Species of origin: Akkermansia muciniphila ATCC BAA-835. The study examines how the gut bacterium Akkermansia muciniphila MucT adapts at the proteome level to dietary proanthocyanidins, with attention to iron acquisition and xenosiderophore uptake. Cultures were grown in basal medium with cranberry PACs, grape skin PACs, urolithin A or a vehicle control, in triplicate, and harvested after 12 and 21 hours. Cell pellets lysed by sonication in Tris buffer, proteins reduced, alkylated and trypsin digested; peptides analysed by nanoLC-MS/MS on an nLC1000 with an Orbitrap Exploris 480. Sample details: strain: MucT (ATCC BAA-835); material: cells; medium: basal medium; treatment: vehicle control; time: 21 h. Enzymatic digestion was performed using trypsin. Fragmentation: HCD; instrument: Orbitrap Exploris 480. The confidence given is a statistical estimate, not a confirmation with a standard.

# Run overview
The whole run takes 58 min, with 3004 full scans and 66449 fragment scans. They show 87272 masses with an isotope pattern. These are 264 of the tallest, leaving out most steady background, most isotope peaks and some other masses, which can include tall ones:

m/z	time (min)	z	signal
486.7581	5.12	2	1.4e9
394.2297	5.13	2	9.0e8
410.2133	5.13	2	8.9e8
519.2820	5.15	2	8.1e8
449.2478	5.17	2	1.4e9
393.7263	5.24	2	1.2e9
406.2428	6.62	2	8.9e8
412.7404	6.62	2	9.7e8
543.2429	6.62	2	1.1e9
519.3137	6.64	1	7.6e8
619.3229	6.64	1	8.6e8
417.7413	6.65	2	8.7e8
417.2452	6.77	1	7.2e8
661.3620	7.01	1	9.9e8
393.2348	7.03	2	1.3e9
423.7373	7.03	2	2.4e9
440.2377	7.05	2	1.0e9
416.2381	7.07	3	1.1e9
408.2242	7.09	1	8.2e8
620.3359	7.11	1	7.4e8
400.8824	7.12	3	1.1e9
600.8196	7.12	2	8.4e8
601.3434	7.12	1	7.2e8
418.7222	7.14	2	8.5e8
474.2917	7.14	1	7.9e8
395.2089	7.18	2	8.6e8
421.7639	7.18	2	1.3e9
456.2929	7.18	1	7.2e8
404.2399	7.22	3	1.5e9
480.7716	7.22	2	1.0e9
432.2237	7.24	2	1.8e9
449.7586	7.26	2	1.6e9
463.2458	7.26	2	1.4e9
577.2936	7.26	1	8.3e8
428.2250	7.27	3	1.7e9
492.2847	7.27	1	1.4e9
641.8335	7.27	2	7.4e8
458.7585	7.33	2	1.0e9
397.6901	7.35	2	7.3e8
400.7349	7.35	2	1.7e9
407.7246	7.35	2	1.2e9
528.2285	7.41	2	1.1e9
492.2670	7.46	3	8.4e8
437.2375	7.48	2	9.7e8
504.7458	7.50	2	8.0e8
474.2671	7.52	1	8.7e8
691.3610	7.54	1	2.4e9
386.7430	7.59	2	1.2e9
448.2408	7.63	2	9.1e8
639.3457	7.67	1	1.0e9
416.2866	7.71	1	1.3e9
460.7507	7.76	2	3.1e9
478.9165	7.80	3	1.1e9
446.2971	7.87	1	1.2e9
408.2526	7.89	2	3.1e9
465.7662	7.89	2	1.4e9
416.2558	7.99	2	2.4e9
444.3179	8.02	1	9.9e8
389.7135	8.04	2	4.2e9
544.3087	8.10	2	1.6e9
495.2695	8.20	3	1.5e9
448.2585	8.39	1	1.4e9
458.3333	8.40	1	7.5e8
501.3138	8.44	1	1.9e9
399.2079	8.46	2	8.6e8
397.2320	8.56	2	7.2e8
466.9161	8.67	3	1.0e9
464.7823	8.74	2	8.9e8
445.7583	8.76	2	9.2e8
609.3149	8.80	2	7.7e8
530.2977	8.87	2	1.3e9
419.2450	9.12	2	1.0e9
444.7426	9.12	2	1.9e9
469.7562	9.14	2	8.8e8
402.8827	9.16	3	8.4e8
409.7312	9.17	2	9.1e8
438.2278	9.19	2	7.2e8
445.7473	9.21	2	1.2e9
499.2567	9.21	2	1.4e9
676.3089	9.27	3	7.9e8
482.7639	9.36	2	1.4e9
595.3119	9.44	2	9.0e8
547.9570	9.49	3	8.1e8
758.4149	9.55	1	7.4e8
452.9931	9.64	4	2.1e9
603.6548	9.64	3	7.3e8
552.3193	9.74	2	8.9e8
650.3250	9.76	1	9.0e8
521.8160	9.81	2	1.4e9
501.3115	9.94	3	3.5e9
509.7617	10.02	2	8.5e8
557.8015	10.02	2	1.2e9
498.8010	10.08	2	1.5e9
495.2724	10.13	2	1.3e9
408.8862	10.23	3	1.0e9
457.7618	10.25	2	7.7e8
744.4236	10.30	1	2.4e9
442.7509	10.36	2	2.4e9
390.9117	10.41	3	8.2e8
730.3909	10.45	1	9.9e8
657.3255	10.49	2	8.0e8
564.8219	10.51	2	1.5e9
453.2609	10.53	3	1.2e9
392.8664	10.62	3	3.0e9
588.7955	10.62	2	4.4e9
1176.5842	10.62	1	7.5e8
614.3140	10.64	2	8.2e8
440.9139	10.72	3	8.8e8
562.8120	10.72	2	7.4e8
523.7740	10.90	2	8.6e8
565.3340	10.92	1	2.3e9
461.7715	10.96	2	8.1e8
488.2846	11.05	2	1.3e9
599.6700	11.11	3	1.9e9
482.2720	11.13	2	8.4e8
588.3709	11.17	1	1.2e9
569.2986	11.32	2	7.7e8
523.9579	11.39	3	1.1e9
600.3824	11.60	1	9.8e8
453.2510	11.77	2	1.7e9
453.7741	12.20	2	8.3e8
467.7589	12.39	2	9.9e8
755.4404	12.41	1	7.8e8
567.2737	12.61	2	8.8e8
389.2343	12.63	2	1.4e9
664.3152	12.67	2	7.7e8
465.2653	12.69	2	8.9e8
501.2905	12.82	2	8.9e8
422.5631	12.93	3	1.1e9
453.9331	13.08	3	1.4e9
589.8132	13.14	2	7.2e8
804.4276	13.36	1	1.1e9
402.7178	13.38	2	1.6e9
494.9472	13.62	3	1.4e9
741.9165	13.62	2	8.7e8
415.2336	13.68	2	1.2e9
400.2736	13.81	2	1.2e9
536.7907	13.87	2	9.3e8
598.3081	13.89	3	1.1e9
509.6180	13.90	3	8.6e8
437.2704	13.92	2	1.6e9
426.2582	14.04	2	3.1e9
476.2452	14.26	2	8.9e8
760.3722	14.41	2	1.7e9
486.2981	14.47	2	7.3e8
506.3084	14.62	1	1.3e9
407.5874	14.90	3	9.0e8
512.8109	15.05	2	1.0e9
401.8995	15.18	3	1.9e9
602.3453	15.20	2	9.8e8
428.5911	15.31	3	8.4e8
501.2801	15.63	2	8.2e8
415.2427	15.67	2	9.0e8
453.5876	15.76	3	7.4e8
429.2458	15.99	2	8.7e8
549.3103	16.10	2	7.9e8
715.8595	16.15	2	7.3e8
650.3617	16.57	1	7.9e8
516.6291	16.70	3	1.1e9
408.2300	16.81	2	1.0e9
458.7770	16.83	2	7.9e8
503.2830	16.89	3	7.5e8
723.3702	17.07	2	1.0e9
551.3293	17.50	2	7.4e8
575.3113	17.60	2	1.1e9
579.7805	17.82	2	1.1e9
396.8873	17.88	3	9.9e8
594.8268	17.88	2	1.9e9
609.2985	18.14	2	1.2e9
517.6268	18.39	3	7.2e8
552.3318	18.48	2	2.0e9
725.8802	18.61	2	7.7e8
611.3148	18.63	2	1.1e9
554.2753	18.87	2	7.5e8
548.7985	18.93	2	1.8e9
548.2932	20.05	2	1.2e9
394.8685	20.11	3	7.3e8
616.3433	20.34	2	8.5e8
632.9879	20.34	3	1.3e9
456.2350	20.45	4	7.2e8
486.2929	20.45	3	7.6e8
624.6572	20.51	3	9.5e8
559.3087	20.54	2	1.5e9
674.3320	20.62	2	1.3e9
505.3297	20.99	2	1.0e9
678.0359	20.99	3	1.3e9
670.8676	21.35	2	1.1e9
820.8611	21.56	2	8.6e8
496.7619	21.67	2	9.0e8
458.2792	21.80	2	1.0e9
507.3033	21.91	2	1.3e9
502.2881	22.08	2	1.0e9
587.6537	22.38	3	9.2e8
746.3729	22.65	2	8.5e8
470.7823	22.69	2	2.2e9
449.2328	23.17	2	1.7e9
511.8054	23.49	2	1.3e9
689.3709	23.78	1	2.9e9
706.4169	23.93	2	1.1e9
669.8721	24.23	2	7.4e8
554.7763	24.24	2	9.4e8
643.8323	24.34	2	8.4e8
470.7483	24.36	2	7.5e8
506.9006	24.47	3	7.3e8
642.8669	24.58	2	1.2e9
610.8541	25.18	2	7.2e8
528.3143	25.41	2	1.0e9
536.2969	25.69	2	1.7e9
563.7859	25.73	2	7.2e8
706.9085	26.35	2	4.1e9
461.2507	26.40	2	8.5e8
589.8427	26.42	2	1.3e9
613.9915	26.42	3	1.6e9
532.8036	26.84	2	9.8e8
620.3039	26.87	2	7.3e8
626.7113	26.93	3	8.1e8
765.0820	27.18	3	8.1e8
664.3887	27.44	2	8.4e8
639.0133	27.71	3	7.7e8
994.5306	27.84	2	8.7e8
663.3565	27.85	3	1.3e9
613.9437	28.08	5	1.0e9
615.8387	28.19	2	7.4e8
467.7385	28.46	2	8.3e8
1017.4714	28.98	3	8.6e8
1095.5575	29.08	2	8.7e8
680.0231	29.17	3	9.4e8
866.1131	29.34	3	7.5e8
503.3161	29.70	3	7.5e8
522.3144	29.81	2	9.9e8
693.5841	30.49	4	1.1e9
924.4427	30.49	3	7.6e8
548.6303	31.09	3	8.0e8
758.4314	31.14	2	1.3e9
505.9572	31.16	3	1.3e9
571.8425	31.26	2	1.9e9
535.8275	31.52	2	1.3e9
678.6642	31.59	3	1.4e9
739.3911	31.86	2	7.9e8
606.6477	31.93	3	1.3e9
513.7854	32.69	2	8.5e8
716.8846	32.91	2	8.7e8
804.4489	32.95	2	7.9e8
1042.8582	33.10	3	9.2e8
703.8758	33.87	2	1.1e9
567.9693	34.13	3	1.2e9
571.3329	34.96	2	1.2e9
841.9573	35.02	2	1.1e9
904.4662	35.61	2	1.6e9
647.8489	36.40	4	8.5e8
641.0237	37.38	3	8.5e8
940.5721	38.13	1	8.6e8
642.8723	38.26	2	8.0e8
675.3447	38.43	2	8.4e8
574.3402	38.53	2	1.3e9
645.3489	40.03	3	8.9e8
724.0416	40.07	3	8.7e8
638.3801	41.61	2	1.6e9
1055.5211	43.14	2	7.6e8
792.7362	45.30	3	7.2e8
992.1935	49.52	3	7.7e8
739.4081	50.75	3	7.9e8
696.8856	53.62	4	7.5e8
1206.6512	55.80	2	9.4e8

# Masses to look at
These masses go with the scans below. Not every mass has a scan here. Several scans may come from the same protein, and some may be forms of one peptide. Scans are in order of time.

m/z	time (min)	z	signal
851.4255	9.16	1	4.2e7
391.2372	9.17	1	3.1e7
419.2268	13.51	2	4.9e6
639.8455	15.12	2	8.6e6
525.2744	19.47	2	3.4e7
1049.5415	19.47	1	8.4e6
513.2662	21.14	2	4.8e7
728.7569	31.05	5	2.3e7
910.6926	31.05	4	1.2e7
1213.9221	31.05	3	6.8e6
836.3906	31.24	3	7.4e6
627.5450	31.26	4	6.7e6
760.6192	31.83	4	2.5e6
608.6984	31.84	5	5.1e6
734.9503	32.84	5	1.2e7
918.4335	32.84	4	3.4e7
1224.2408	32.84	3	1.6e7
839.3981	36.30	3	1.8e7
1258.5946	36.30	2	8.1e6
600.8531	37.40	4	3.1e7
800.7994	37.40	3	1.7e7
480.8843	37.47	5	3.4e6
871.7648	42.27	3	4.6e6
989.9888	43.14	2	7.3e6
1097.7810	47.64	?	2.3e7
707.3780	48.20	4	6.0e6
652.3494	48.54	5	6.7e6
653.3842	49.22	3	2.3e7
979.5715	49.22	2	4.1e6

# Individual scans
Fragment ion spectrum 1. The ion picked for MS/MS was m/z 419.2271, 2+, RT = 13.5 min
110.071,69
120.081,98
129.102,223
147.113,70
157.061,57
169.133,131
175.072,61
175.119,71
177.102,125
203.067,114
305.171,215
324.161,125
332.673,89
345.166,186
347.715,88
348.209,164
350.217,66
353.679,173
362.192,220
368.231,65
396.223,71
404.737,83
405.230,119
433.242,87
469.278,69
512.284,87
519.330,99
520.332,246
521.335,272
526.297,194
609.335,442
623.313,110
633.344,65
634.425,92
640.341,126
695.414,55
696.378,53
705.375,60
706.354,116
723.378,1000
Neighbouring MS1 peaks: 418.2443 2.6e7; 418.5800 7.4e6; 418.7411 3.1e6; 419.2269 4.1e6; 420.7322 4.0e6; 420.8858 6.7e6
Ranking: {"GFTVTANK": "90%"}
Protein: Peptidase M16 domain protein (Amuc_0576, B2UPD6)
What each peak is:
110.071,69 unknown
120.081,98 F immonium
129.102,223 y1-H2O
147.113,70 y1
157.061,57 unknown
169.133,131 unknown
175.072,61 unknown
175.119,71 unknown
177.102,125 a2
203.067,114 unknown
305.171,215 unknown
324.161,125 unknown
332.673,89 unknown
345.166,186 unknown
347.715,88 unknown
348.209,164 unknown
350.217,66 unknown
353.679,173 unknown
362.192,220 unknown
368.231,65 unknown
396.223,71 unknown
404.737,83 unknown
405.230,119 unknown
433.242,87 y4
469.278,69 unknown
512.284,87 unknown
519.330,99 unknown
520.332,246 unknown
521.335,272 unknown
526.297,194 unknown
609.335,442 unknown
623.313,110 unknown
633.344,65 unknown
634.425,92 unknown
640.341,126 unknown
695.414,55 unknown
696.378,53 unknown
705.375,60 unknown
706.354,116 unknown
723.378,1000 unknown

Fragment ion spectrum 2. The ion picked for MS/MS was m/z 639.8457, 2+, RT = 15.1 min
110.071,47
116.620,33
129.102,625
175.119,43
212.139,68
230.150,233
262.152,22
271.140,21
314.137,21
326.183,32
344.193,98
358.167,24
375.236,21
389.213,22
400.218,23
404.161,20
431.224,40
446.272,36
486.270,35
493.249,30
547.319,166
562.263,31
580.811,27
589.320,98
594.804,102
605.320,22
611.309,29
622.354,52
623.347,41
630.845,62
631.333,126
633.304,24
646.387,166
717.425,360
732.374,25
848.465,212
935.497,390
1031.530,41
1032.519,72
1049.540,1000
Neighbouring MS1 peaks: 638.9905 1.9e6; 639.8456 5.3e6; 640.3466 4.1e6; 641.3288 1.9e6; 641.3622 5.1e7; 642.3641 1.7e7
Ranking: {"TKNSMAVTALSR": "99%"}
Protein: Peptidase M16 domain protein (Amuc_0576, B2UPD6)
What each peak is:
110.071,47 unknown
116.620,33 unknown
129.102,625 unknown
175.119,43 y1
212.139,68 b2-H2O
230.150,233 b2
262.152,22 y2
271.140,21 unknown
314.137,21 unknown
326.183,32 b3-H2O
344.193,98 b3
358.167,24 unknown
375.236,21 y3
389.213,22 unknown
400.218,23 unknown
404.161,20 int NSMA
431.224,40 b4
446.272,36 y4
486.270,35 unknown
493.249,30 unknown
547.319,166 y5
562.263,31 b5
580.811,27 y11-NH3++
589.320,98 y11++
594.804,102 unknown
605.320,22 unknown
611.309,29 unknown
622.354,52 unknown
623.347,41 unknown
630.845,62 precursor-H2O++
631.333,126 precursor-NH3++
633.304,24 b6
646.387,166 y6
717.425,360 y7
732.374,25 b7
848.465,212 y8
935.497,390 y9
1031.530,41 y10-H2O
1032.519,72 y10-NH3
1049.540,1000 y10

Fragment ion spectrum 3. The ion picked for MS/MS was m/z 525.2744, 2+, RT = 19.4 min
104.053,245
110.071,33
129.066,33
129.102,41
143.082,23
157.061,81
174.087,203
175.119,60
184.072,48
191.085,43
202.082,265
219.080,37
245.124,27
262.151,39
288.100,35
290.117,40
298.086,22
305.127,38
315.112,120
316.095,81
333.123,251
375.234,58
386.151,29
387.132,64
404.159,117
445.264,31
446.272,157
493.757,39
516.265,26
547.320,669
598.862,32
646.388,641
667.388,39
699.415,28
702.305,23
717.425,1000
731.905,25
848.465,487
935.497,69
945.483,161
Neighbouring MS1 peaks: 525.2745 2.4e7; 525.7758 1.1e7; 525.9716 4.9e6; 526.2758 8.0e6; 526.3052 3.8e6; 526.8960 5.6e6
Relative to scan 2, this peptide measures about 229.14 Da lighter. Recurring here: that scan's y2, y3, y4, y5, y6, y7, y8 and y9. Moved by the same mass: that scan's b4 to 202.08 (b2 here), b5 to 333.12 (b3 here), b6 to 404.16 (b4 here).
Ranking: {"NSMAVTALSR": "99%"}
Protein: Peptidase M16 domain protein (Amuc_0576, B2UPD6)
What each peak is:
104.053,245 M immonium
110.071,33 unknown
129.066,33 unknown
129.102,41 unknown
143.082,23 unknown
157.061,81 unknown
174.087,203 a2
175.119,60 y1
184.072,48 b2-H2O
191.085,43 int SM-CO
202.082,265 b2
219.080,37 int SM
245.124,27 y2-NH3
262.151,39 y2
288.100,35 unknown
290.117,40 int SMA
298.086,22 unknown
305.127,38 a3
315.112,120 b3-H2O
316.095,81 b3-NH3
333.123,251 b3
375.234,58 y3
386.151,29 b4-H2O
387.132,64 b4-NH3
404.159,117 b4
445.264,31 unknown
446.272,157 y4
493.757,39 unknown
516.265,26 precursor-H2O++
547.320,669 y5
598.862,32 unknown
646.388,641 y6
667.388,39 unknown
699.415,28 y7-H2O
702.305,23 unknown
717.425,1000 y7
731.905,25 unknown
848.465,487 y8
935.497,69 y9
945.483,161 unknown

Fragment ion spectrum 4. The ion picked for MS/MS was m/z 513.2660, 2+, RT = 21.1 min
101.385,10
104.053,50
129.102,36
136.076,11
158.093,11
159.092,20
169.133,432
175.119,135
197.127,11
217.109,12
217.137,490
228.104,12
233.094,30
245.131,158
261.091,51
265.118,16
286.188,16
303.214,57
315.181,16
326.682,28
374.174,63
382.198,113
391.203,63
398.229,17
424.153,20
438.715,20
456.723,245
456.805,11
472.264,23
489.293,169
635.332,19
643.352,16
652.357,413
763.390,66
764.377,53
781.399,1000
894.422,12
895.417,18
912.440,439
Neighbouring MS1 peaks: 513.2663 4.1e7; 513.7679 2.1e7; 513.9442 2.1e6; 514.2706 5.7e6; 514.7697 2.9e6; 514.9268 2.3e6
Ranking: {"LMEYWKR": "99%"}
Protein: Peptidase M16 domain protein (Amuc_0576, B2UPD6)
What each peak is:
101.385,10 unknown
104.053,50 M immonium
129.102,36 unknown
136.076,11 Y immonium
158.093,11 y1-NH3
159.092,20 W immonium
169.133,432 unknown
175.119,135 y1
197.127,11 unknown
217.109,12 unknown
217.137,490 a2
228.104,12 unknown
233.094,30 int ME-CO
245.131,158 b2
261.091,51 int ME
265.118,16 unknown
286.188,16 y2-NH3
303.214,57 y2
315.181,16 int WK
326.682,28 y4++
374.174,63 b3
382.198,113 y5-H2O++
391.203,63 y5++
398.229,17 unknown
424.153,20 int MEY
438.715,20 unknown
456.723,245 y6++
456.805,11 unknown
472.264,23 y3-NH3
489.293,169 y3
635.332,19 y4-NH3
643.352,16 unknown
652.357,413 y4
763.390,66 y5-H2O
764.377,53 y5-NH3
781.399,1000 y5
894.422,12 y6-H2O
895.417,18 y6-NH3
912.440,439 y6

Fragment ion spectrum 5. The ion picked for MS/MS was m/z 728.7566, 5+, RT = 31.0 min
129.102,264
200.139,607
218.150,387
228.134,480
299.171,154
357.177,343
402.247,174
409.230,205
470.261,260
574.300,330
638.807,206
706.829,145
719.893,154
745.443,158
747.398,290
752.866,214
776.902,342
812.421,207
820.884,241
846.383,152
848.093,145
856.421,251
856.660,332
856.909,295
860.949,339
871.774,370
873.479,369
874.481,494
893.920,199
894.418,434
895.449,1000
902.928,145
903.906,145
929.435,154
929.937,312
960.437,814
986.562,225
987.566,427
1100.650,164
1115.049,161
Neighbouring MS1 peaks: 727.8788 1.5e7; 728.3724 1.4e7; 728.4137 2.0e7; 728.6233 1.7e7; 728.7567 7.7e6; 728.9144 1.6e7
Ranking: {"LDESRAPSPWHIDWNDPADASKGFTVTANKDAK": "90%"}
Protein: Peptidase M16 domain protein (Amuc_0576, B2UPD6)
What each peak is:
129.102,264 y1-H2O
200.139,607 y2-H2O
218.150,387 y2
228.134,480 unknown
299.171,154 unknown
357.177,343 unknown
402.247,174 unknown
409.230,205 unknown
470.261,260 unknown
574.300,330 y17+++
638.807,206 b11++
706.829,145 unknown
719.893,154 unknown
745.443,158 unknown
747.398,290 y7
752.866,214 b13++
776.902,342 y15++
812.421,207 y16++
820.884,241 unknown
846.383,152 unknown
848.093,145 unknown
856.421,251 b8
856.660,332 unknown
856.909,295 unknown
860.949,339 y17++
871.774,370 unknown
873.479,369 unknown
874.481,494 unknown
893.920,199 b15-H2O++
894.418,434 b15-NH3++
895.449,1000 unknown
902.928,145 b15++
903.906,145 unknown
929.435,154 unknown
929.937,312 unknown
960.437,814 b16++
986.562,225 unknown
987.566,427 unknown
1100.650,164 unknown
1115.049,161 unknown
Looks chimeric with: LNELIEQTIRVQ, charge 2, m/z 728.41; its peaks: 228.13: b2, 357.18: b3, 402.25: y3, 470.26: b4, 873.48: y7, 986.56: y8

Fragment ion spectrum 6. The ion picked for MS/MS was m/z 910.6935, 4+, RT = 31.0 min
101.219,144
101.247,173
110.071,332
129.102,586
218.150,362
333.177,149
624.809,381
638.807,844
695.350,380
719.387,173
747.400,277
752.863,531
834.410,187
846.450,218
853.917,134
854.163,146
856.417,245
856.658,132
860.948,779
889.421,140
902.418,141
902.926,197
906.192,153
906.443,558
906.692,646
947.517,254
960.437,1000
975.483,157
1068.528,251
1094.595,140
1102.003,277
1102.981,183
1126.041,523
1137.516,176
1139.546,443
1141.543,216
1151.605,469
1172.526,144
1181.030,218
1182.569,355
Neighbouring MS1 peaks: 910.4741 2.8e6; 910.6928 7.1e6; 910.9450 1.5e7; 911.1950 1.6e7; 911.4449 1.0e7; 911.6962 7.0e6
The same neutral mass as scan 5, in a different charge state and at about the same time. Shared peaks include scan 5's b8, b11++, b13++, b15++, b16++, y2, y7 and y17++.
Ranking: {"LDESRAPSPWHIDWNDPADASKGFTVTANKDAK": "99%"}
Protein: Peptidase M16 domain protein (Amuc_0576, B2UPD6)
What each peak is:
101.219,144 unknown
101.247,173 unknown
110.071,332 H immonium
129.102,586 y1-H2O
218.150,362 y2
333.177,149 y3
624.809,381 unknown
638.807,844 b11++
695.350,380 b12++
719.387,173 y14++
747.400,277 y7
752.863,531 b13++
834.410,187 y23+++
846.450,218 unknown
853.917,134 unknown
854.163,146 unknown
856.417,245 b8
856.658,132 unknown
860.948,779 y17++
889.421,140 unknown
902.418,141 unknown
902.926,197 b15++
906.192,153 precursor-H2O++++
906.443,558 precursor-NH3++++
906.692,646 precursor-NH3++++ iso1
947.517,254 y9
960.437,1000 b16++
975.483,157 y19++
1068.528,251 y20++
1094.595,140 y10
1102.003,277 b19++
1102.981,183 unknown
1126.041,523 y21++
1137.516,176 b20++
1139.546,443 b10
1141.543,216 b31+++
1151.605,469 y11
1172.526,144 b21-NH3++
1181.030,218 b21++
1182.569,355 y22++

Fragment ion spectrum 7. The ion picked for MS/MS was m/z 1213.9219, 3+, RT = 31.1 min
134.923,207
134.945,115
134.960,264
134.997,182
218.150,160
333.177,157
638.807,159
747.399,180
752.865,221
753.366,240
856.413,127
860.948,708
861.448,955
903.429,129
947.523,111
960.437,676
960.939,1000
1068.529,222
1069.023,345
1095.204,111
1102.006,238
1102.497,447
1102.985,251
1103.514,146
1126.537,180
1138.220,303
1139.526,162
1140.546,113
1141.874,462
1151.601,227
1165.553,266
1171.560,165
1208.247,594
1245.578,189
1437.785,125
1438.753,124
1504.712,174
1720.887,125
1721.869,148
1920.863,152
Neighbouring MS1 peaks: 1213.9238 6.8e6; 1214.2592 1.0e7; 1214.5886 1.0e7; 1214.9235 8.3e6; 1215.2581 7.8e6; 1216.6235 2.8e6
The same neutral mass as scan 6, at another charge and at about the same time. Recurring here: that scan's b19++, y2, y3, y7, y9, y11, y17++ and y20++.
Ranking: {"LDESRAPSPWHIDWNDPADASKGFTVTANKDAK": "90%"}
Protein: Peptidase M16 domain protein (Amuc_0576, B2UPD6)
What each peak is:
134.923,207 unknown
134.945,115 unknown
134.960,264 unknown
134.997,182 unknown
218.150,160 y2
333.177,157 y3
638.807,159 b11++
747.399,180 y7
752.865,221 b13++
753.366,240 b13++ iso1
856.413,127 b8
860.948,708 y17++
861.448,955 y17++ iso1
903.429,129 unknown
947.523,111 y9
960.437,676 b16++
960.939,1000 b16++ iso1
1068.529,222 y20++
1069.023,345 y20++ iso1
1095.204,111 unknown
1102.006,238 b19++
1102.497,447 unknown
1102.985,251 unknown
1103.514,146 unknown
1126.537,180 unknown
1138.220,303 unknown
1139.526,162 unknown
1140.546,113 unknown
1141.874,462 unknown
1151.601,227 y11
1165.553,266 unknown
1171.560,165 unknown
1208.247,594 precursor-NH3+++
1245.578,189 unknown
1437.785,125 y14
1438.753,124 unknown
1504.712,174 b13
1720.887,125 y17
1721.869,148 unknown
1920.863,152 unknown

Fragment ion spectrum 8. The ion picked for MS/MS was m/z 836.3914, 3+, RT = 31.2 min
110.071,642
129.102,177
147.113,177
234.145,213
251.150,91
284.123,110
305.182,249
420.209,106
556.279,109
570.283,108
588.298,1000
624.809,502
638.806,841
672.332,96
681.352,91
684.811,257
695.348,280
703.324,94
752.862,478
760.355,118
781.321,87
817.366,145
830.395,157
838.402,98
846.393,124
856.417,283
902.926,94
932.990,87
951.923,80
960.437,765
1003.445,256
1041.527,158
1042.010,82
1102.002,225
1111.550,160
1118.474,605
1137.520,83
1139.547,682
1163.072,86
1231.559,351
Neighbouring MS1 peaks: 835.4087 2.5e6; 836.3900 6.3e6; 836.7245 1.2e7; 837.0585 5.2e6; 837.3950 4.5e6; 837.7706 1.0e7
Relative to scan 7, the neutral mass is about 1132.59 Da lighter. The peaks in common include scan 7's b8, b11++, b13++, b16++ and b19++. Shifted by that mass: that scan's y17 to 588.30 (y6 here).
Ranking: {"LDESRAPSPWHIDWNDPADASK": "99%"}
Protein: Peptidase M16 domain protein (Amuc_0576, B2UPD6)
What each peak is:
110.071,642 H immonium
129.102,177 y1-H2O
147.113,177 y1
234.145,213 y2
251.150,91 int HI
284.123,110 int DPA
305.182,249 y3
420.209,106 y4
556.279,109 unknown
570.283,108 b10++
588.298,1000 y6
624.809,502 unknown
638.806,841 b11++
672.332,96 b6
681.352,91 unknown
684.811,257 y12++
695.348,280 b12++
703.324,94 y7
752.862,478 b13++
760.355,118 y20+++
781.321,87 unknown
817.366,145 y8
830.395,157 unknown
838.402,98 b8-H2O
846.393,124 unknown
856.417,283 b8
902.926,94 b15++
932.990,87 unknown
951.923,80 b16-NH3++
960.437,765 b16++
1003.445,256 y9
1041.527,158 unknown
1042.010,82 unknown
1102.002,225 b19++
1111.550,160 a10
1118.474,605 y10
1137.520,83 b20++
1139.547,682 b10
1163.072,86 unknown
1231.559,351 y11

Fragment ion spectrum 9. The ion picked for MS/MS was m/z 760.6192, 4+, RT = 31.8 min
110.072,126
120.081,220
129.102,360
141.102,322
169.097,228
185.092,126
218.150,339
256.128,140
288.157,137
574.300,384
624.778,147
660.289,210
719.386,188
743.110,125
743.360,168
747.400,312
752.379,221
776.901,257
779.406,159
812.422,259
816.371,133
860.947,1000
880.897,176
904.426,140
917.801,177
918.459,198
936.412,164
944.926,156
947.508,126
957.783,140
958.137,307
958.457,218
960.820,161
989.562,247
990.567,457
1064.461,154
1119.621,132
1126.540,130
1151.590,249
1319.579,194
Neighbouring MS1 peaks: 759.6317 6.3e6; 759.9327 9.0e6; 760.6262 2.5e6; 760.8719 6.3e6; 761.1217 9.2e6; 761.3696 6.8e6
Relative to scan 7, the neutral mass is about 600.30 Da lighter. Recurring here: that scan's y2, y7, y9, y11 and y17++. Shifted by that mass, divided by the ion's charge: scan 7's b13 to 904.43 (b8 here), b16++ to 660.29 (b11++ here).
Ranking: {"APSPWHIDWNDPADASKGFTVTANKDAK": "99%"}
Protein: Peptidase M16 domain protein (Amuc_0576, B2UPD6)
What each peak is:
110.072,126 H immonium
120.081,220 F immonium
129.102,360 y1-H2O
141.102,322 a2
169.097,228 b2
185.092,126 int PS
218.150,339 y2
256.128,140 b3
288.157,137 y5++
574.300,384 y17+++
624.778,147 unknown
660.289,210 b11++
719.386,188 y14++
743.110,125 unknown
743.360,168 unknown
747.400,312 y7
752.379,221 unknown
776.901,257 y15++
779.406,159 unknown
812.422,259 y16++
816.371,133 unknown
860.947,1000 y17++
880.897,176 b16++
904.426,140 b8
917.801,177 unknown
918.459,198 y18++
936.412,164 b17-NH3++
944.926,156 b17++
947.508,126 y9
957.783,140 y26+++
958.137,307 unknown
958.457,218 unknown
960.820,161 unknown
989.562,247 unknown
990.567,457 unknown
1064.461,154 unknown
1119.621,132 unknown
1126.540,130 unknown
1151.590,249 y11
1319.579,194 b11

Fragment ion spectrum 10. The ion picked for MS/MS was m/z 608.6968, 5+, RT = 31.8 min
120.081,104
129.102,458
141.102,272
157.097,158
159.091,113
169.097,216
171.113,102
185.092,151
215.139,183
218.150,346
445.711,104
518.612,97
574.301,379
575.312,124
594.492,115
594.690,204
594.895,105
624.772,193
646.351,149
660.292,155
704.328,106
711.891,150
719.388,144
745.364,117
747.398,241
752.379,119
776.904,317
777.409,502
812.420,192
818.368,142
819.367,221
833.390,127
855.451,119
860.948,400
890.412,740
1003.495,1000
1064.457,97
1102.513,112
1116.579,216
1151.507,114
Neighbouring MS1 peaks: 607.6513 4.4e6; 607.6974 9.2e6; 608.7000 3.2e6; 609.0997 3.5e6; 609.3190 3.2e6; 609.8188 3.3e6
The same neutral mass as scan 9, in a different charge state and at about the same time. Recurring here: scan 9's b11++, y2, y7, y14++, y15++, y16++, y17++ and y17+++.
Ranking: {"APSPWHIDWNDPADASKGFTVTANKDAK": "90%"}
Protein: Peptidase M16 domain protein (Amuc_0576, B2UPD6)
What each peak is:
120.081,104 F immonium
129.102,458 y1-H2O
141.102,272 a2
157.097,158 unknown
159.091,113 W immonium
169.097,216 b2
171.113,102 unknown
185.092,151 unknown
215.139,183 unknown
218.150,346 y2
445.711,104 unknown
518.612,97 unknown
574.301,379 y17+++
575.312,124 y5
594.492,115 y27^5
594.690,204 y27^5 iso1
594.895,105 y27^5 iso2
624.772,193 unknown
646.351,149 y6
660.292,155 b11++
704.328,106 unknown
711.891,150 unknown
719.388,144 y14++
745.364,117 unknown
747.398,241 y7
752.379,119 unknown
776.904,317 y15++
777.409,502 y15++ iso1
812.420,192 y16++
818.368,142 unknown
819.367,221 unknown
833.390,127 unknown
855.451,119 unknown
860.948,400 y17++
890.412,740 unknown
1003.495,1000 unknown
1064.457,97 unknown
1102.513,112 unknown
1116.579,216 unknown
1151.507,114 unknown

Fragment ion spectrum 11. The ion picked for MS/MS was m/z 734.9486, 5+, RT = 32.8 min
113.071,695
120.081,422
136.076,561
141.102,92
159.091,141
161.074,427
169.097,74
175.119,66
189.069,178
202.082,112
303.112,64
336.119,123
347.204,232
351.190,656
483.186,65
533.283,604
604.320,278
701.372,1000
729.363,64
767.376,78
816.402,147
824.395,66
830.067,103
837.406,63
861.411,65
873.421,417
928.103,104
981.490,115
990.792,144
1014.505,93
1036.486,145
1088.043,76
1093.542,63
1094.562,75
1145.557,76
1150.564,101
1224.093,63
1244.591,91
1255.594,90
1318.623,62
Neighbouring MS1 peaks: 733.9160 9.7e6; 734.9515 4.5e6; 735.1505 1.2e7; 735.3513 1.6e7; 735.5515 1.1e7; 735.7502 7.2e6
Ranking: {"GMNSAGYGMGKDQLGLIHDRDTVAFYGDPAWTAR": "90%"}
Protein: Peptidase M16 domain protein (Amuc_0576, B2UPD6)
What each peak is:
113.071,695 unknown
120.081,422 F immonium
136.076,561 Y immonium
141.102,92 int PA-CO
159.091,141 W immonium
161.074,427 a2
169.097,74 int PA
175.119,66 y1
189.069,178 b2
202.082,112 int NS
303.112,64 b3
336.119,123 int YGD
347.204,232 y3
351.190,656 y6++
483.186,65 int FYGD
533.283,604 y4
604.320,278 y5
701.372,1000 y6
729.363,64 unknown
767.376,78 unknown
816.402,147 y7
824.395,66 unknown
830.067,103 b24+++
837.406,63 unknown
861.411,65 unknown
873.421,417 y8
928.103,104 unknown
981.490,115 unknown
990.792,144 b28+++
1014.505,93 unknown
1036.486,145 y9
1088.043,76 unknown
1093.542,63 y19-H2O++
1094.562,75 unknown
1145.557,76 unknown
1150.564,101 unknown
1224.093,63 unknown
1244.591,91 b24++
1255.594,90 unknown
1318.623,62 unknown

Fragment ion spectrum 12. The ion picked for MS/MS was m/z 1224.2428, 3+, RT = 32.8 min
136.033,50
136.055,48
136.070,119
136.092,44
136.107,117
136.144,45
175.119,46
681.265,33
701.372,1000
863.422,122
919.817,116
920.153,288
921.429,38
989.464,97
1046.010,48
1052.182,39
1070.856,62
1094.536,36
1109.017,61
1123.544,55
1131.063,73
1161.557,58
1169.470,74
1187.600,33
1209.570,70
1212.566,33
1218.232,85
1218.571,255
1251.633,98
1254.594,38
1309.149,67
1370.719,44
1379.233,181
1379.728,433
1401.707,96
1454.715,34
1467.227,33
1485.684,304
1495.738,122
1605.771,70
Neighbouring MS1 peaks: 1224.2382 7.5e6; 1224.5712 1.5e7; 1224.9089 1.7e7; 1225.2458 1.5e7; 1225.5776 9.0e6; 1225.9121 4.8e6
Ranking: {"GMNSAGYGMGKDQLGLIHDRDTVAFYGDPAWTAR": "90%"}
Protein: Peptidase M16 domain protein (Amuc_0576, B2UPD6)
What each peak is:
136.033,50 unknown
136.055,48 unknown
136.070,119 unknown
136.092,44 unknown
136.107,117 unknown
136.144,45 unknown
175.119,46 y1
681.265,33 b7
701.372,1000 y6
863.422,122 y15++
919.817,116 unknown
920.153,288 unknown
921.429,38 unknown
989.464,97 y17++
1046.010,48 y18++
1052.182,39 unknown
1070.856,62 unknown
1094.536,36 unknown
1109.017,61 b21++
1123.544,55 y31+++
1131.063,73 y20++
1161.557,58 y32+++
1169.470,74 b12
1187.600,33 y21++
1209.570,70 unknown
1212.566,33 unknown
1218.232,85 precursor-H2O+++
1218.571,255 precursor-NH3+++
1251.633,98 y22++
1254.594,38 y11
1309.149,67 y23++
1370.719,44 unknown
1379.233,181 unknown
1379.728,433 unknown
1401.707,96 y25++
1454.715,34 y13
1467.227,33 y26++
1485.684,304 b28++
1495.738,122 y27++
1605.771,70 y29++

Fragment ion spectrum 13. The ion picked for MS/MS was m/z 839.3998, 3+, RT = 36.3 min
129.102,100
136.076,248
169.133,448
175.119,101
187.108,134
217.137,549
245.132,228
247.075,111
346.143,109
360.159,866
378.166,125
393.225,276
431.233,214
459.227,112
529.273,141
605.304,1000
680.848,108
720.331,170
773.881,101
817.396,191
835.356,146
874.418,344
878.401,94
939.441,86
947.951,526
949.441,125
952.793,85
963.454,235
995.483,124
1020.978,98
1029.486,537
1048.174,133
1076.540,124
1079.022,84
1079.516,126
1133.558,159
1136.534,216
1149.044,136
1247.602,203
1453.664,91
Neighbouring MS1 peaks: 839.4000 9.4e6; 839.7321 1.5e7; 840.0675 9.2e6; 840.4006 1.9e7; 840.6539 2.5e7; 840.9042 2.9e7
Ranking: {"LMDVYFNSADINGIKDDPDFAR": "99%"}
Protein: Peptidase M16 domain protein (Amuc_0576, B2UPD6)
What each peak is:
129.102,100 unknown
136.076,248 Y immonium
169.133,448 unknown
175.119,101 y1
187.108,134 unknown
217.137,549 a2
245.132,228 b2
247.075,111 int MD
346.143,109 int MDV
360.159,866 b3
378.166,125 int DVY
393.225,276 y3
431.233,214 a4
459.227,112 b4
529.273,141 unknown
605.304,1000 y5
680.848,108 y12++
720.331,170 y6
773.881,101 y14++
817.396,191 y15++
835.356,146 y7
874.418,344 y16++
878.401,94 unknown
939.441,86 y17-NH3++
947.951,526 y17++
949.441,125 unknown
952.793,85 unknown
963.454,235 y8
995.483,124 unknown
1020.978,98 y18-NH3++
1029.486,537 y18++
1048.174,133 unknown
1076.540,124 y9
1079.022,84 y19++
1079.516,126 y19++ iso1
1133.558,159 y10
1136.534,216 y20++
1149.044,136 unknown
1247.602,203 y11
1453.664,91 unknown

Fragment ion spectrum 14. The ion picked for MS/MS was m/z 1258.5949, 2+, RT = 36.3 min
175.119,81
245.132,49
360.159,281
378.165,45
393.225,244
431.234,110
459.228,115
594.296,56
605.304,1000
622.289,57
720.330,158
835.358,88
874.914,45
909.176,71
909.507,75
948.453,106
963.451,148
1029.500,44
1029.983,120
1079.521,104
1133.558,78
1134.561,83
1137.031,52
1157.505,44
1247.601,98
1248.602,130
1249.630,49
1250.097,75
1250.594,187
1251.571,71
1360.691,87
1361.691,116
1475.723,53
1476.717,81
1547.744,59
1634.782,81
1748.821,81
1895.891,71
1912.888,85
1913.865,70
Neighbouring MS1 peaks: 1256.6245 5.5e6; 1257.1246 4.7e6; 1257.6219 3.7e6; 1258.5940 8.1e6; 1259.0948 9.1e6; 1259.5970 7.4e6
Same neutral mass as scan 13, at another charge and at about the same time. Recurring here: scan 13's y1, y3, y5, y6, y7, y8, y10 and y11.
Ranking: {"LMDVYFNSADINGIKDDPDFAR": "99%"}
Protein: Peptidase M16 domain protein (Amuc_0576, B2UPD6)
What each peak is:
175.119,81 y1
245.132,49 b2
360.159,281 b3
378.165,45 int DVY
393.225,244 y3
431.234,110 a4
459.228,115 b4
594.296,56 a5
605.304,1000 y5
622.289,57 b5
720.330,158 y6
835.358,88 y7
874.914,45 unknown
909.176,71 unknown
909.507,75 unknown
948.453,106 unknown
963.451,148 y8
1029.500,44 unknown
1029.983,120 unknown
1079.521,104 unknown
1133.558,78 y10
1134.561,83 y10 iso1
1137.031,52 unknown
1157.505,44 unknown
1247.601,98 y11
1248.602,130 y11 iso1
1249.630,49 unknown
1250.097,75 unknown
1250.594,187 unknown
1251.571,71 b11-H2O
1360.691,87 y12
1361.691,116 y12 iso1
1475.723,53 y13
1476.717,81 y13 iso1
1547.744,59 unknown
1634.782,81 unknown
1748.821,81 unknown
1895.891,71 unknown
1912.888,85 unknown
1913.865,70 unknown

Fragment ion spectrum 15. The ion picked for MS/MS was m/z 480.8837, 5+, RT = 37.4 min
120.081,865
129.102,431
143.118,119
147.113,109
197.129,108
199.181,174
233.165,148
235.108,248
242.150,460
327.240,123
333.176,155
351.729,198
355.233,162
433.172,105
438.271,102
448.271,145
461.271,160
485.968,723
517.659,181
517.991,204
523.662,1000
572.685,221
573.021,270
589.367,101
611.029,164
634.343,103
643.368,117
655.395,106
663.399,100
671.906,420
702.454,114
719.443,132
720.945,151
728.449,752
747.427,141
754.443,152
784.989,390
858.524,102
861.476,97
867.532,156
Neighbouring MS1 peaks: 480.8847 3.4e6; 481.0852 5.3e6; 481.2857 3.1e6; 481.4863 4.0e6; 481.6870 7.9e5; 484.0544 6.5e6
Ranking: {"AGLLTNDFLLLRELELKKGEK": "99%"}
Protein: Peptidase M16 domain protein (Amuc_0576, B2UPD6)
What each peak is:
120.081,865 F immonium
129.102,431 y1-H2O
143.118,119 unknown
147.113,109 y1
197.129,108 y5+++
199.181,174 unknown
233.165,148 unknown
235.108,248 unknown
242.150,460 b3
327.240,123 a4
333.176,155 y3
351.729,198 y6++
355.233,162 b4
433.172,105 unknown
438.271,102 b5-H2O
448.271,145 y11+++
461.271,160 y4
485.968,723 y12+++
517.659,181 unknown
517.991,204 unknown
523.662,1000 y13+++
572.685,221 y14+++
573.021,270 y14+++ iso1
589.367,101 y5
611.029,164 y15+++
634.343,103 unknown
643.368,117 unknown
655.395,106 unknown
663.399,100 y11-NH3++
671.906,420 y11++
702.454,114 y6
719.443,132 y12-H2O++
720.945,151 unknown
728.449,752 y12++
747.427,141 unknown
754.443,152 unknown
784.989,390 y13++
858.524,102 y14++
861.476,97 unknown
867.532,156 unknown

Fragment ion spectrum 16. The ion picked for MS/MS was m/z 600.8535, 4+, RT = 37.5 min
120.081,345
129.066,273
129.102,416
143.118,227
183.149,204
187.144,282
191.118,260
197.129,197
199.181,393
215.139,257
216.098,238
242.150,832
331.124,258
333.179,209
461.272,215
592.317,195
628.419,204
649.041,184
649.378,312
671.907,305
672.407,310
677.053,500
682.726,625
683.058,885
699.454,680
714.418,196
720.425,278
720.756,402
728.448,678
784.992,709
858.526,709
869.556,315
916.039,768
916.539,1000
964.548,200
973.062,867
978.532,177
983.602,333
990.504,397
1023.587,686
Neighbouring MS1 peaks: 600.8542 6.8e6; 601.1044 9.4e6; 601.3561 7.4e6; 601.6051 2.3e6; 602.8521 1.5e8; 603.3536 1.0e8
Same neutral mass as scan 15, at another charge and at about the same time. Shared peaks include that scan's b3, y3, y4, y5+++, y11++, y12++, y13++ and y14++.
Ranking: {"AGLLTNDFLLLRELELKKGEK": "99%"}
Protein: Peptidase M16 domain protein (Amuc_0576, B2UPD6)
What each peak is:
120.081,345 F immonium
129.066,273 b2
129.102,416 y1-H2O
143.118,227 unknown
183.149,204 unknown
187.144,282 int LT-CO
191.118,260 unknown
197.129,197 y5+++
199.181,393 unknown
215.139,257 int LT
216.098,238 int TN
242.150,832 b3
331.124,258 int TND
333.179,209 y3
461.272,215 y4
592.317,195 unknown
628.419,204 unknown
649.041,184 y16+++
649.378,312 y16+++ iso1
671.907,305 y11++
672.407,310 y11++ iso1
677.053,500 unknown
682.726,625 y17+++
683.058,885 y17+++ iso1
699.454,680 unknown
714.418,196 unknown
720.425,278 y18+++
720.756,402 y18+++ iso1
728.448,678 y12++
784.992,709 y13++
858.526,709 y14++
869.556,315 unknown
916.039,768 y15++
916.539,1000 y15++ iso1
964.548,200 y16-NH3++
973.062,867 y16++
978.532,177 unknown
983.602,333 unknown
990.504,397 unknown
1023.587,686 y17++
Looks chimeric with: AFNGLAQVILR, charge 2, m/z 601.36; its peaks: 628.42: y5, 699.45: y6, 869.56: y8, 983.60: y9

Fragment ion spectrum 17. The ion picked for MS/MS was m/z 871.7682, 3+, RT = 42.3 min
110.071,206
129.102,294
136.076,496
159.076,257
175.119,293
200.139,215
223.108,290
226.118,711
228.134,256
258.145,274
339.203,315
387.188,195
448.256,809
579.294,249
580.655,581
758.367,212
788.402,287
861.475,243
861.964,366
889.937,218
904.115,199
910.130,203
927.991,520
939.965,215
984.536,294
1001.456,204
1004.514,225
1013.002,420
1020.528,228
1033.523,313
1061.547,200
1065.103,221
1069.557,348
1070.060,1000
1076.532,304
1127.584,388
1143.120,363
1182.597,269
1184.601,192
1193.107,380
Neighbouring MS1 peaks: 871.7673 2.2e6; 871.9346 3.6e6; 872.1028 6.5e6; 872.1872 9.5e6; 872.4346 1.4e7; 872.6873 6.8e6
Ranking: {"YSPQLFVTASHATQFNLEMPFGK": "60%"}
Protein: Peptidase M16 domain protein (Amuc_0576, B2UPD6), if the peptide is right
What each peak is:
110.071,206 H immonium
129.102,294 y1-H2O
136.076,496 Y immonium
159.076,257 unknown
175.119,293 unknown
200.139,215 unknown
223.108,290 a2
226.118,711 unknown
228.134,256 unknown
258.145,274 unknown
339.203,315 int PQL
387.188,195 unknown
448.256,809 y4
579.294,249 y5
580.655,581 unknown
758.367,212 unknown
788.402,287 y21+++
861.475,243 unknown
861.964,366 unknown
889.937,218 y16++
904.115,199 unknown
910.130,203 unknown
927.991,520 unknown
939.965,215 unknown
984.536,294 unknown
1001.456,204 unknown
1004.514,225 unknown
1013.002,420 y18++
1020.528,228 unknown
1033.523,313 unknown
1061.547,200 unknown
1065.103,221 unknown
1069.557,348 y19++
1070.060,1000 unknown
1076.532,304 b10-H2O
1127.584,388 unknown
1143.120,363 unknown
1182.597,269 unknown
1184.601,192 unknown
1193.107,380 unknown
Looks chimeric with: TGVESGNIQDVMDGNLDPFIEAMLRGHKRER, charge 4, m/z 871.93; its peaks: 159.08: b2, 175.12: y1, 258.15: b3, 387.19: b4, 758.37: b8, 1001.46: b10

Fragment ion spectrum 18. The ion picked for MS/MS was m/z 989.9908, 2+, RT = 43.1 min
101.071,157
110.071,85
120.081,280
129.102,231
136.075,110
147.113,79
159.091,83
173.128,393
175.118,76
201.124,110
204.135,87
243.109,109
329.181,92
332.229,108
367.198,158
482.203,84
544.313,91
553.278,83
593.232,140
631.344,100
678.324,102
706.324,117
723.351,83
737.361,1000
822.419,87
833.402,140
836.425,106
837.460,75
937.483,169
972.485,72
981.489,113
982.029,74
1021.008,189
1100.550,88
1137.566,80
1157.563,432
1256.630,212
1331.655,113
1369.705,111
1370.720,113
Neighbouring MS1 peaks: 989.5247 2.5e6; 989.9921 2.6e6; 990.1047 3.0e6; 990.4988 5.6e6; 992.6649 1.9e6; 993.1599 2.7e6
Ranking: {"YGFNQLVGYTVPSWYGK": "99%"}
Protein: Peptidase M16 domain protein (Amuc_0576, B2UPD6)
What each peak is:
101.071,157 Q immonium
110.071,85 unknown
120.081,280 F immonium
129.102,231 y1-H2O
136.075,110 Y immonium
147.113,79 y1
159.091,83 W immonium
173.128,393 int TV-CO
175.118,76 unknown
201.124,110 int TV
204.135,87 y2
243.109,109 int NQ
329.181,92 unknown
332.229,108 unknown
367.198,158 y3
482.203,84 b4
544.313,91 unknown
553.278,83 y4
593.232,140 b5-NH3
631.344,100 unknown
678.324,102 unknown
706.324,117 b6-NH3
723.351,83 b6
737.361,1000 y6
822.419,87 b7
833.402,140 unknown
836.425,106 y7
837.460,75 unknown
937.483,169 y8
972.485,72 unknown
981.489,113 unknown
982.029,74 unknown
1021.008,189 unknown
1100.550,88 y9
1137.566,80 unknown
1157.563,432 y10
1256.630,212 y11
1331.655,113 unknown
1369.705,111 y12
1370.720,113 y12 iso1

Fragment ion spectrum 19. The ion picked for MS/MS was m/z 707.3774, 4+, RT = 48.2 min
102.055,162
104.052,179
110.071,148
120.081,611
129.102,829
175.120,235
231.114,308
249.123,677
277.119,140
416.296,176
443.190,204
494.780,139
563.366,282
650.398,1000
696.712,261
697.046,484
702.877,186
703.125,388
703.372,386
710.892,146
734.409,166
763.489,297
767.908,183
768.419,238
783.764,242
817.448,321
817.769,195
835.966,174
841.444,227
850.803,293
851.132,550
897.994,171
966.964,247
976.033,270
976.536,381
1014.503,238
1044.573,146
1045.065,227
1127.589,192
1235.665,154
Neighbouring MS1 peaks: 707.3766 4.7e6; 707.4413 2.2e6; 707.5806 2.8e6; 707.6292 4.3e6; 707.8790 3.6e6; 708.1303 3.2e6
Ranking: {"EFTTFLHGVLFNGKEDDLLSFLKR": "99%"}
Protein: Peptidase M16 domain protein (Amuc_0576, B2UPD6)
What each peak is:
102.055,162 a1
104.052,179 unknown
110.071,148 H immonium
120.081,611 F immonium
129.102,829 unknown
175.120,235 y1
231.114,308 unknown
249.123,677 a2
277.119,140 b2
416.296,176 y3
443.190,204 unknown
494.780,139 unknown
563.366,282 y4
650.398,1000 y5
696.712,261 y18+++
697.046,484 y18+++ iso1
702.877,186 precursor-H2O++++
703.125,388 precursor-NH3++++
703.372,386 precursor-NH3++++ iso1
710.892,146 y12++
734.409,166 y19+++
763.489,297 y6
767.908,183 y13++
768.419,238 unknown
783.764,242 unknown
817.448,321 unknown
817.769,195 unknown
835.966,174 unknown
841.444,227 y14++
850.803,293 y22+++
851.132,550 y22+++ iso1
897.994,171 y15++
966.964,247 b17-H2O++
976.033,270 y17++
976.536,381 y17++ iso1
1014.503,238 b9-H2O
1044.573,146 y18++
1045.065,227 unknown
1127.589,192 b10-H2O
1235.665,154 y10

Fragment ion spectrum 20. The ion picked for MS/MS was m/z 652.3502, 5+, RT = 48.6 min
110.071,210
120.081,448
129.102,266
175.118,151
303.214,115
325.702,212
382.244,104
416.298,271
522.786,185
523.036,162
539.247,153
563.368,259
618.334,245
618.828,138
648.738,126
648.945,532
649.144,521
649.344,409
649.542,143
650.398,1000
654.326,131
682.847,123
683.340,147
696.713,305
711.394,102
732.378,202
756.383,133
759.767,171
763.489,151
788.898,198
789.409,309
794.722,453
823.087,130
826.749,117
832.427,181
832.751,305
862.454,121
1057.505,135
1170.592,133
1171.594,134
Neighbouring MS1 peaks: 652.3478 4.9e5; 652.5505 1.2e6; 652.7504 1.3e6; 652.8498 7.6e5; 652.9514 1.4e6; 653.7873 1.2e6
Against scan 19, the neutral mass is about 431.23 Da heavier. The peaks in common include scan 19's y1, y3, y4, y5, y6 and y18+++.
Ranking: {"QFREFTTFLHGVLFNGKEDDLLSFLKR": "99%"}
Protein: Peptidase M16 domain protein (Amuc_0576, B2UPD6)
What each peak is:
110.071,210 H immonium
120.081,448 F immonium
129.102,266 unknown
175.118,151 y1
303.214,115 y2
325.702,212 y5++
382.244,104 y6++
416.298,271 y3
522.786,185 unknown
523.036,162 unknown
539.247,153 unknown
563.368,259 y4
618.334,245 y10++
618.828,138 unknown
648.738,126 precursor-H2O^5
648.945,532 precursor-NH3^5
649.144,521 precursor-NH3^5 iso1
649.344,409 precursor-NH3^5 iso2
649.542,143 precursor-NH3^5 iso3
650.398,1000 y5
654.326,131 b10++
682.847,123 b11++
683.340,147 unknown
696.713,305 y18+++
711.394,102 unknown
732.378,202 b12++
756.383,133 b19+++
759.767,171 unknown
763.489,151 y6
788.898,198 unknown
789.409,309 unknown
794.722,453 b20+++
823.087,130 unknown
826.749,117 unknown
832.427,181 b21+++
832.751,305 unknown
862.454,121 b14++
1057.505,135 b8
1170.592,133 b9
1171.594,134 b9 iso1

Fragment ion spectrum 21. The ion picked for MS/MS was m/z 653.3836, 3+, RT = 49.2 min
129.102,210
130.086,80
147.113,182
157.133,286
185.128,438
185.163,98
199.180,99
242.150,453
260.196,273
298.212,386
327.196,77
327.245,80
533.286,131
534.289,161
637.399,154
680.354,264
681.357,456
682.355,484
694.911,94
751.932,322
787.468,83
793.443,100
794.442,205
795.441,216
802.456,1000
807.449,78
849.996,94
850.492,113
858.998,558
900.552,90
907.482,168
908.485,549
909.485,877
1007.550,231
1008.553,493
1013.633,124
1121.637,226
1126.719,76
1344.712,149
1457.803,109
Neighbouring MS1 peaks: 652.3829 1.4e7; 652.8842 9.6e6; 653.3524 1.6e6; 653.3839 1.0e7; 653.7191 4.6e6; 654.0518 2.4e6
Against scan 15, the neutral mass is about 442.25 Da lighter. Shared peaks include that scan's b3 and y1. Shifted by that mass, divided by the ion's charge: that scan's y6 to 260.20 (y2 here), y14++ to 637.40 (y10++ here).
Ranking: {"AGLLTNDFLLLRELELK": "99%"}
Protein: Peptidase M16 domain protein (Amuc_0576, B2UPD6)
What each peak is:
129.102,210 y1-H2O
130.086,80 y1-NH3
147.113,182 y1
157.133,286 unknown
185.128,438 unknown
185.163,98 unknown
199.180,99 unknown
242.150,453 b3
260.196,273 y2
298.212,386 unknown
327.196,77 unknown
327.245,80 unknown
533.286,131 unknown
534.289,161 unknown
637.399,154 y10++
680.354,264 unknown
681.357,456 unknown
682.355,484 unknown
694.911,94 y11++
751.932,322 y12++
787.468,83 y6
793.443,100 y13-H2O++
794.442,205 unknown
795.441,216 unknown
802.456,1000 y13++
807.449,78 unknown
849.996,94 y14-H2O++
850.492,113 y14-NH3++
858.998,558 y14++
900.552,90 y7
907.482,168 unknown
908.485,549 unknown
909.485,877 unknown
1007.550,231 unknown
1008.553,493 unknown
1013.633,124 y8
1121.637,226 unknown
1126.719,76 y9
1344.712,149 unknown
1457.803,109 unknown
Looks chimeric with: ALLVNIFGGIMR, charge 2, m/z 652.38; its peaks: 185.13: b2, 298.21: b3, 533.29: y5, 680.35: y6, 907.48: y8

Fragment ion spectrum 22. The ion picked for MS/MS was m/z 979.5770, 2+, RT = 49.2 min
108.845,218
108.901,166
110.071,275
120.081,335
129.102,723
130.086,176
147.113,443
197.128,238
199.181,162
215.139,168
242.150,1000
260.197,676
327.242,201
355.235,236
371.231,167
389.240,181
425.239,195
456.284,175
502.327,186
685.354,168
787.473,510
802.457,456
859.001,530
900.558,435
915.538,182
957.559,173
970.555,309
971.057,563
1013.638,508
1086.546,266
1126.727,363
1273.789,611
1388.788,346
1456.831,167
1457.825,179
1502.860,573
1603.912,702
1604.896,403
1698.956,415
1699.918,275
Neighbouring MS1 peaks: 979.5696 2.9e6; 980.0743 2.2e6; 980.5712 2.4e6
Same neutral mass as scan 21, at another charge and at about the same time. The peaks in common include that scan's y1, y2, y6, y7, y8, y9, y13++ and y14++.
Ranking: {"AGLLTNDFLLLRELELK": "90%"}
Protein: Peptidase M16 domain protein (Amuc_0576, B2UPD6)
What each peak is:
108.845,218 unknown
108.901,166 unknown
110.071,275 unknown
120.081,335 F immonium
129.102,723 y1-H2O
130.086,176 y1-NH3
147.113,443 y1
197.128,238 int LT-H2O
199.181,162 unknown
215.139,168 int LT
242.150,1000 b3
260.197,676 y2
327.242,201 a4
355.235,236 b4
371.231,167 y3-H2O
389.240,181 y3
425.239,195 unknown
456.284,175 b5
502.327,186 y4
685.354,168 b7
787.473,510 y6
802.457,456 y13++
859.001,530 y14++
900.558,435 y7
915.538,182 y15++
957.559,173 unknown
970.555,309 precursor-H2O++
971.057,563 precursor-NH3++
1013.638,508 y8
1086.546,266 unknown
1126.727,363 y9
1273.789,611 y10
1388.788,346 unknown
1456.831,167 b13
1457.825,179 b13 iso1
1502.860,573 y12
1603.912,702 y13
1604.896,403 unknown
1698.956,415 b15
1699.918,275 unknown

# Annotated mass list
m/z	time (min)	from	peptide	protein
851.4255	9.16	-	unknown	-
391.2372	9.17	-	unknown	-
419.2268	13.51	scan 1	GFTVTANK	Peptidase M16 domain protein (B2UPD6)
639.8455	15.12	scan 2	TKNSMAVTALSR	Peptidase M16 domain protein (B2UPD6)
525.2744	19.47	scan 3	NSMAVTALSR	Peptidase M16 domain protein (B2UPD6)
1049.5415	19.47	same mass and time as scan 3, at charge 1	NSMAVTALSR	Peptidase M16 domain protein (B2UPD6)
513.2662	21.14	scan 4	LMEYWKR	Peptidase M16 domain protein (B2UPD6)
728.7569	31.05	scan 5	LDESRAPSPWHIDWNDPADASKGFTVTANKDAK	Peptidase M16 domain protein (B2UPD6)
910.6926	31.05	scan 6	LDESRAPSPWHIDWNDPADASKGFTVTANKDAK	Peptidase M16 domain protein (B2UPD6)
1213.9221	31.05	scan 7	LDESRAPSPWHIDWNDPADASKGFTVTANKDAK	Peptidase M16 domain protein (B2UPD6)
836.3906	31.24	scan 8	LDESRAPSPWHIDWNDPADASK	Peptidase M16 domain protein (B2UPD6)
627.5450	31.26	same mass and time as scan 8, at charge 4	LDESRAPSPWHIDWNDPADASK	Peptidase M16 domain protein (B2UPD6)
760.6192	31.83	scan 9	APSPWHIDWNDPADASKGFTVTANKDAK	Peptidase M16 domain protein (B2UPD6)
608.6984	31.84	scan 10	APSPWHIDWNDPADASKGFTVTANKDAK	Peptidase M16 domain protein (B2UPD6)
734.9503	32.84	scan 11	GMNSAGYGMGKDQLGLIHDRDTVAFYGDPAWTAR	Peptidase M16 domain protein (B2UPD6)
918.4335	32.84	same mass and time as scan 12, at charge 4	GMNSAGYGMGKDQLGLIHDRDTVAFYGDPAWTAR	Peptidase M16 domain protein (B2UPD6)
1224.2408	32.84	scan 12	GMNSAGYGMGKDQLGLIHDRDTVAFYGDPAWTAR	Peptidase M16 domain protein (B2UPD6)
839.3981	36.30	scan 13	LMDVYFNSADINGIKDDPDFAR	Peptidase M16 domain protein (B2UPD6)
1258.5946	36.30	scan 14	LMDVYFNSADINGIKDDPDFAR	Peptidase M16 domain protein (B2UPD6)
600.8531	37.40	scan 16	AGLLTNDFLLLRELELKKGEK	Peptidase M16 domain protein (B2UPD6)
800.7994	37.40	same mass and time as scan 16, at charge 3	AGLLTNDFLLLRELELKKGEK	Peptidase M16 domain protein (B2UPD6)
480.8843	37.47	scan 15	AGLLTNDFLLLRELELKKGEK	Peptidase M16 domain protein (B2UPD6)
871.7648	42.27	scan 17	YSPQLFVTASHATQFNLEMPFGK (uncertain)	Peptidase M16 domain protein (B2UPD6), if the peptide is right
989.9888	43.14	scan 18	YGFNQLVGYTVPSWYGK	Peptidase M16 domain protein (B2UPD6)
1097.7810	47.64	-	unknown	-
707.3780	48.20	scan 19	EFTTFLHGVLFNGKEDDLLSFLKR	Peptidase M16 domain protein (B2UPD6)
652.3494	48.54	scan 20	QFREFTTFLHGVLFNGKEDDLLSFLKR	Peptidase M16 domain protein (B2UPD6)
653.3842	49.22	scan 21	AGLLTNDFLLLRELELK	Peptidase M16 domain protein (B2UPD6)
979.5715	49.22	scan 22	AGLLTNDFLLLRELELK	Peptidase M16 domain protein (B2UPD6)

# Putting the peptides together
- Scans 1, 2, 3, 4, 5, 6, 7, 8, 9, 10, 11, 12, 13, 14, 15, 16, 18, 19, 20, 21 and 22: 14 peptides of Peptidase M16 domain protein (Amuc_0576, B2UPD6). These scans cover residues 1129-1135, 1175-1201, 1230-1258, 1298-1386 and 1416-1436 of its 1442 residues. Scan 17 may belong here too.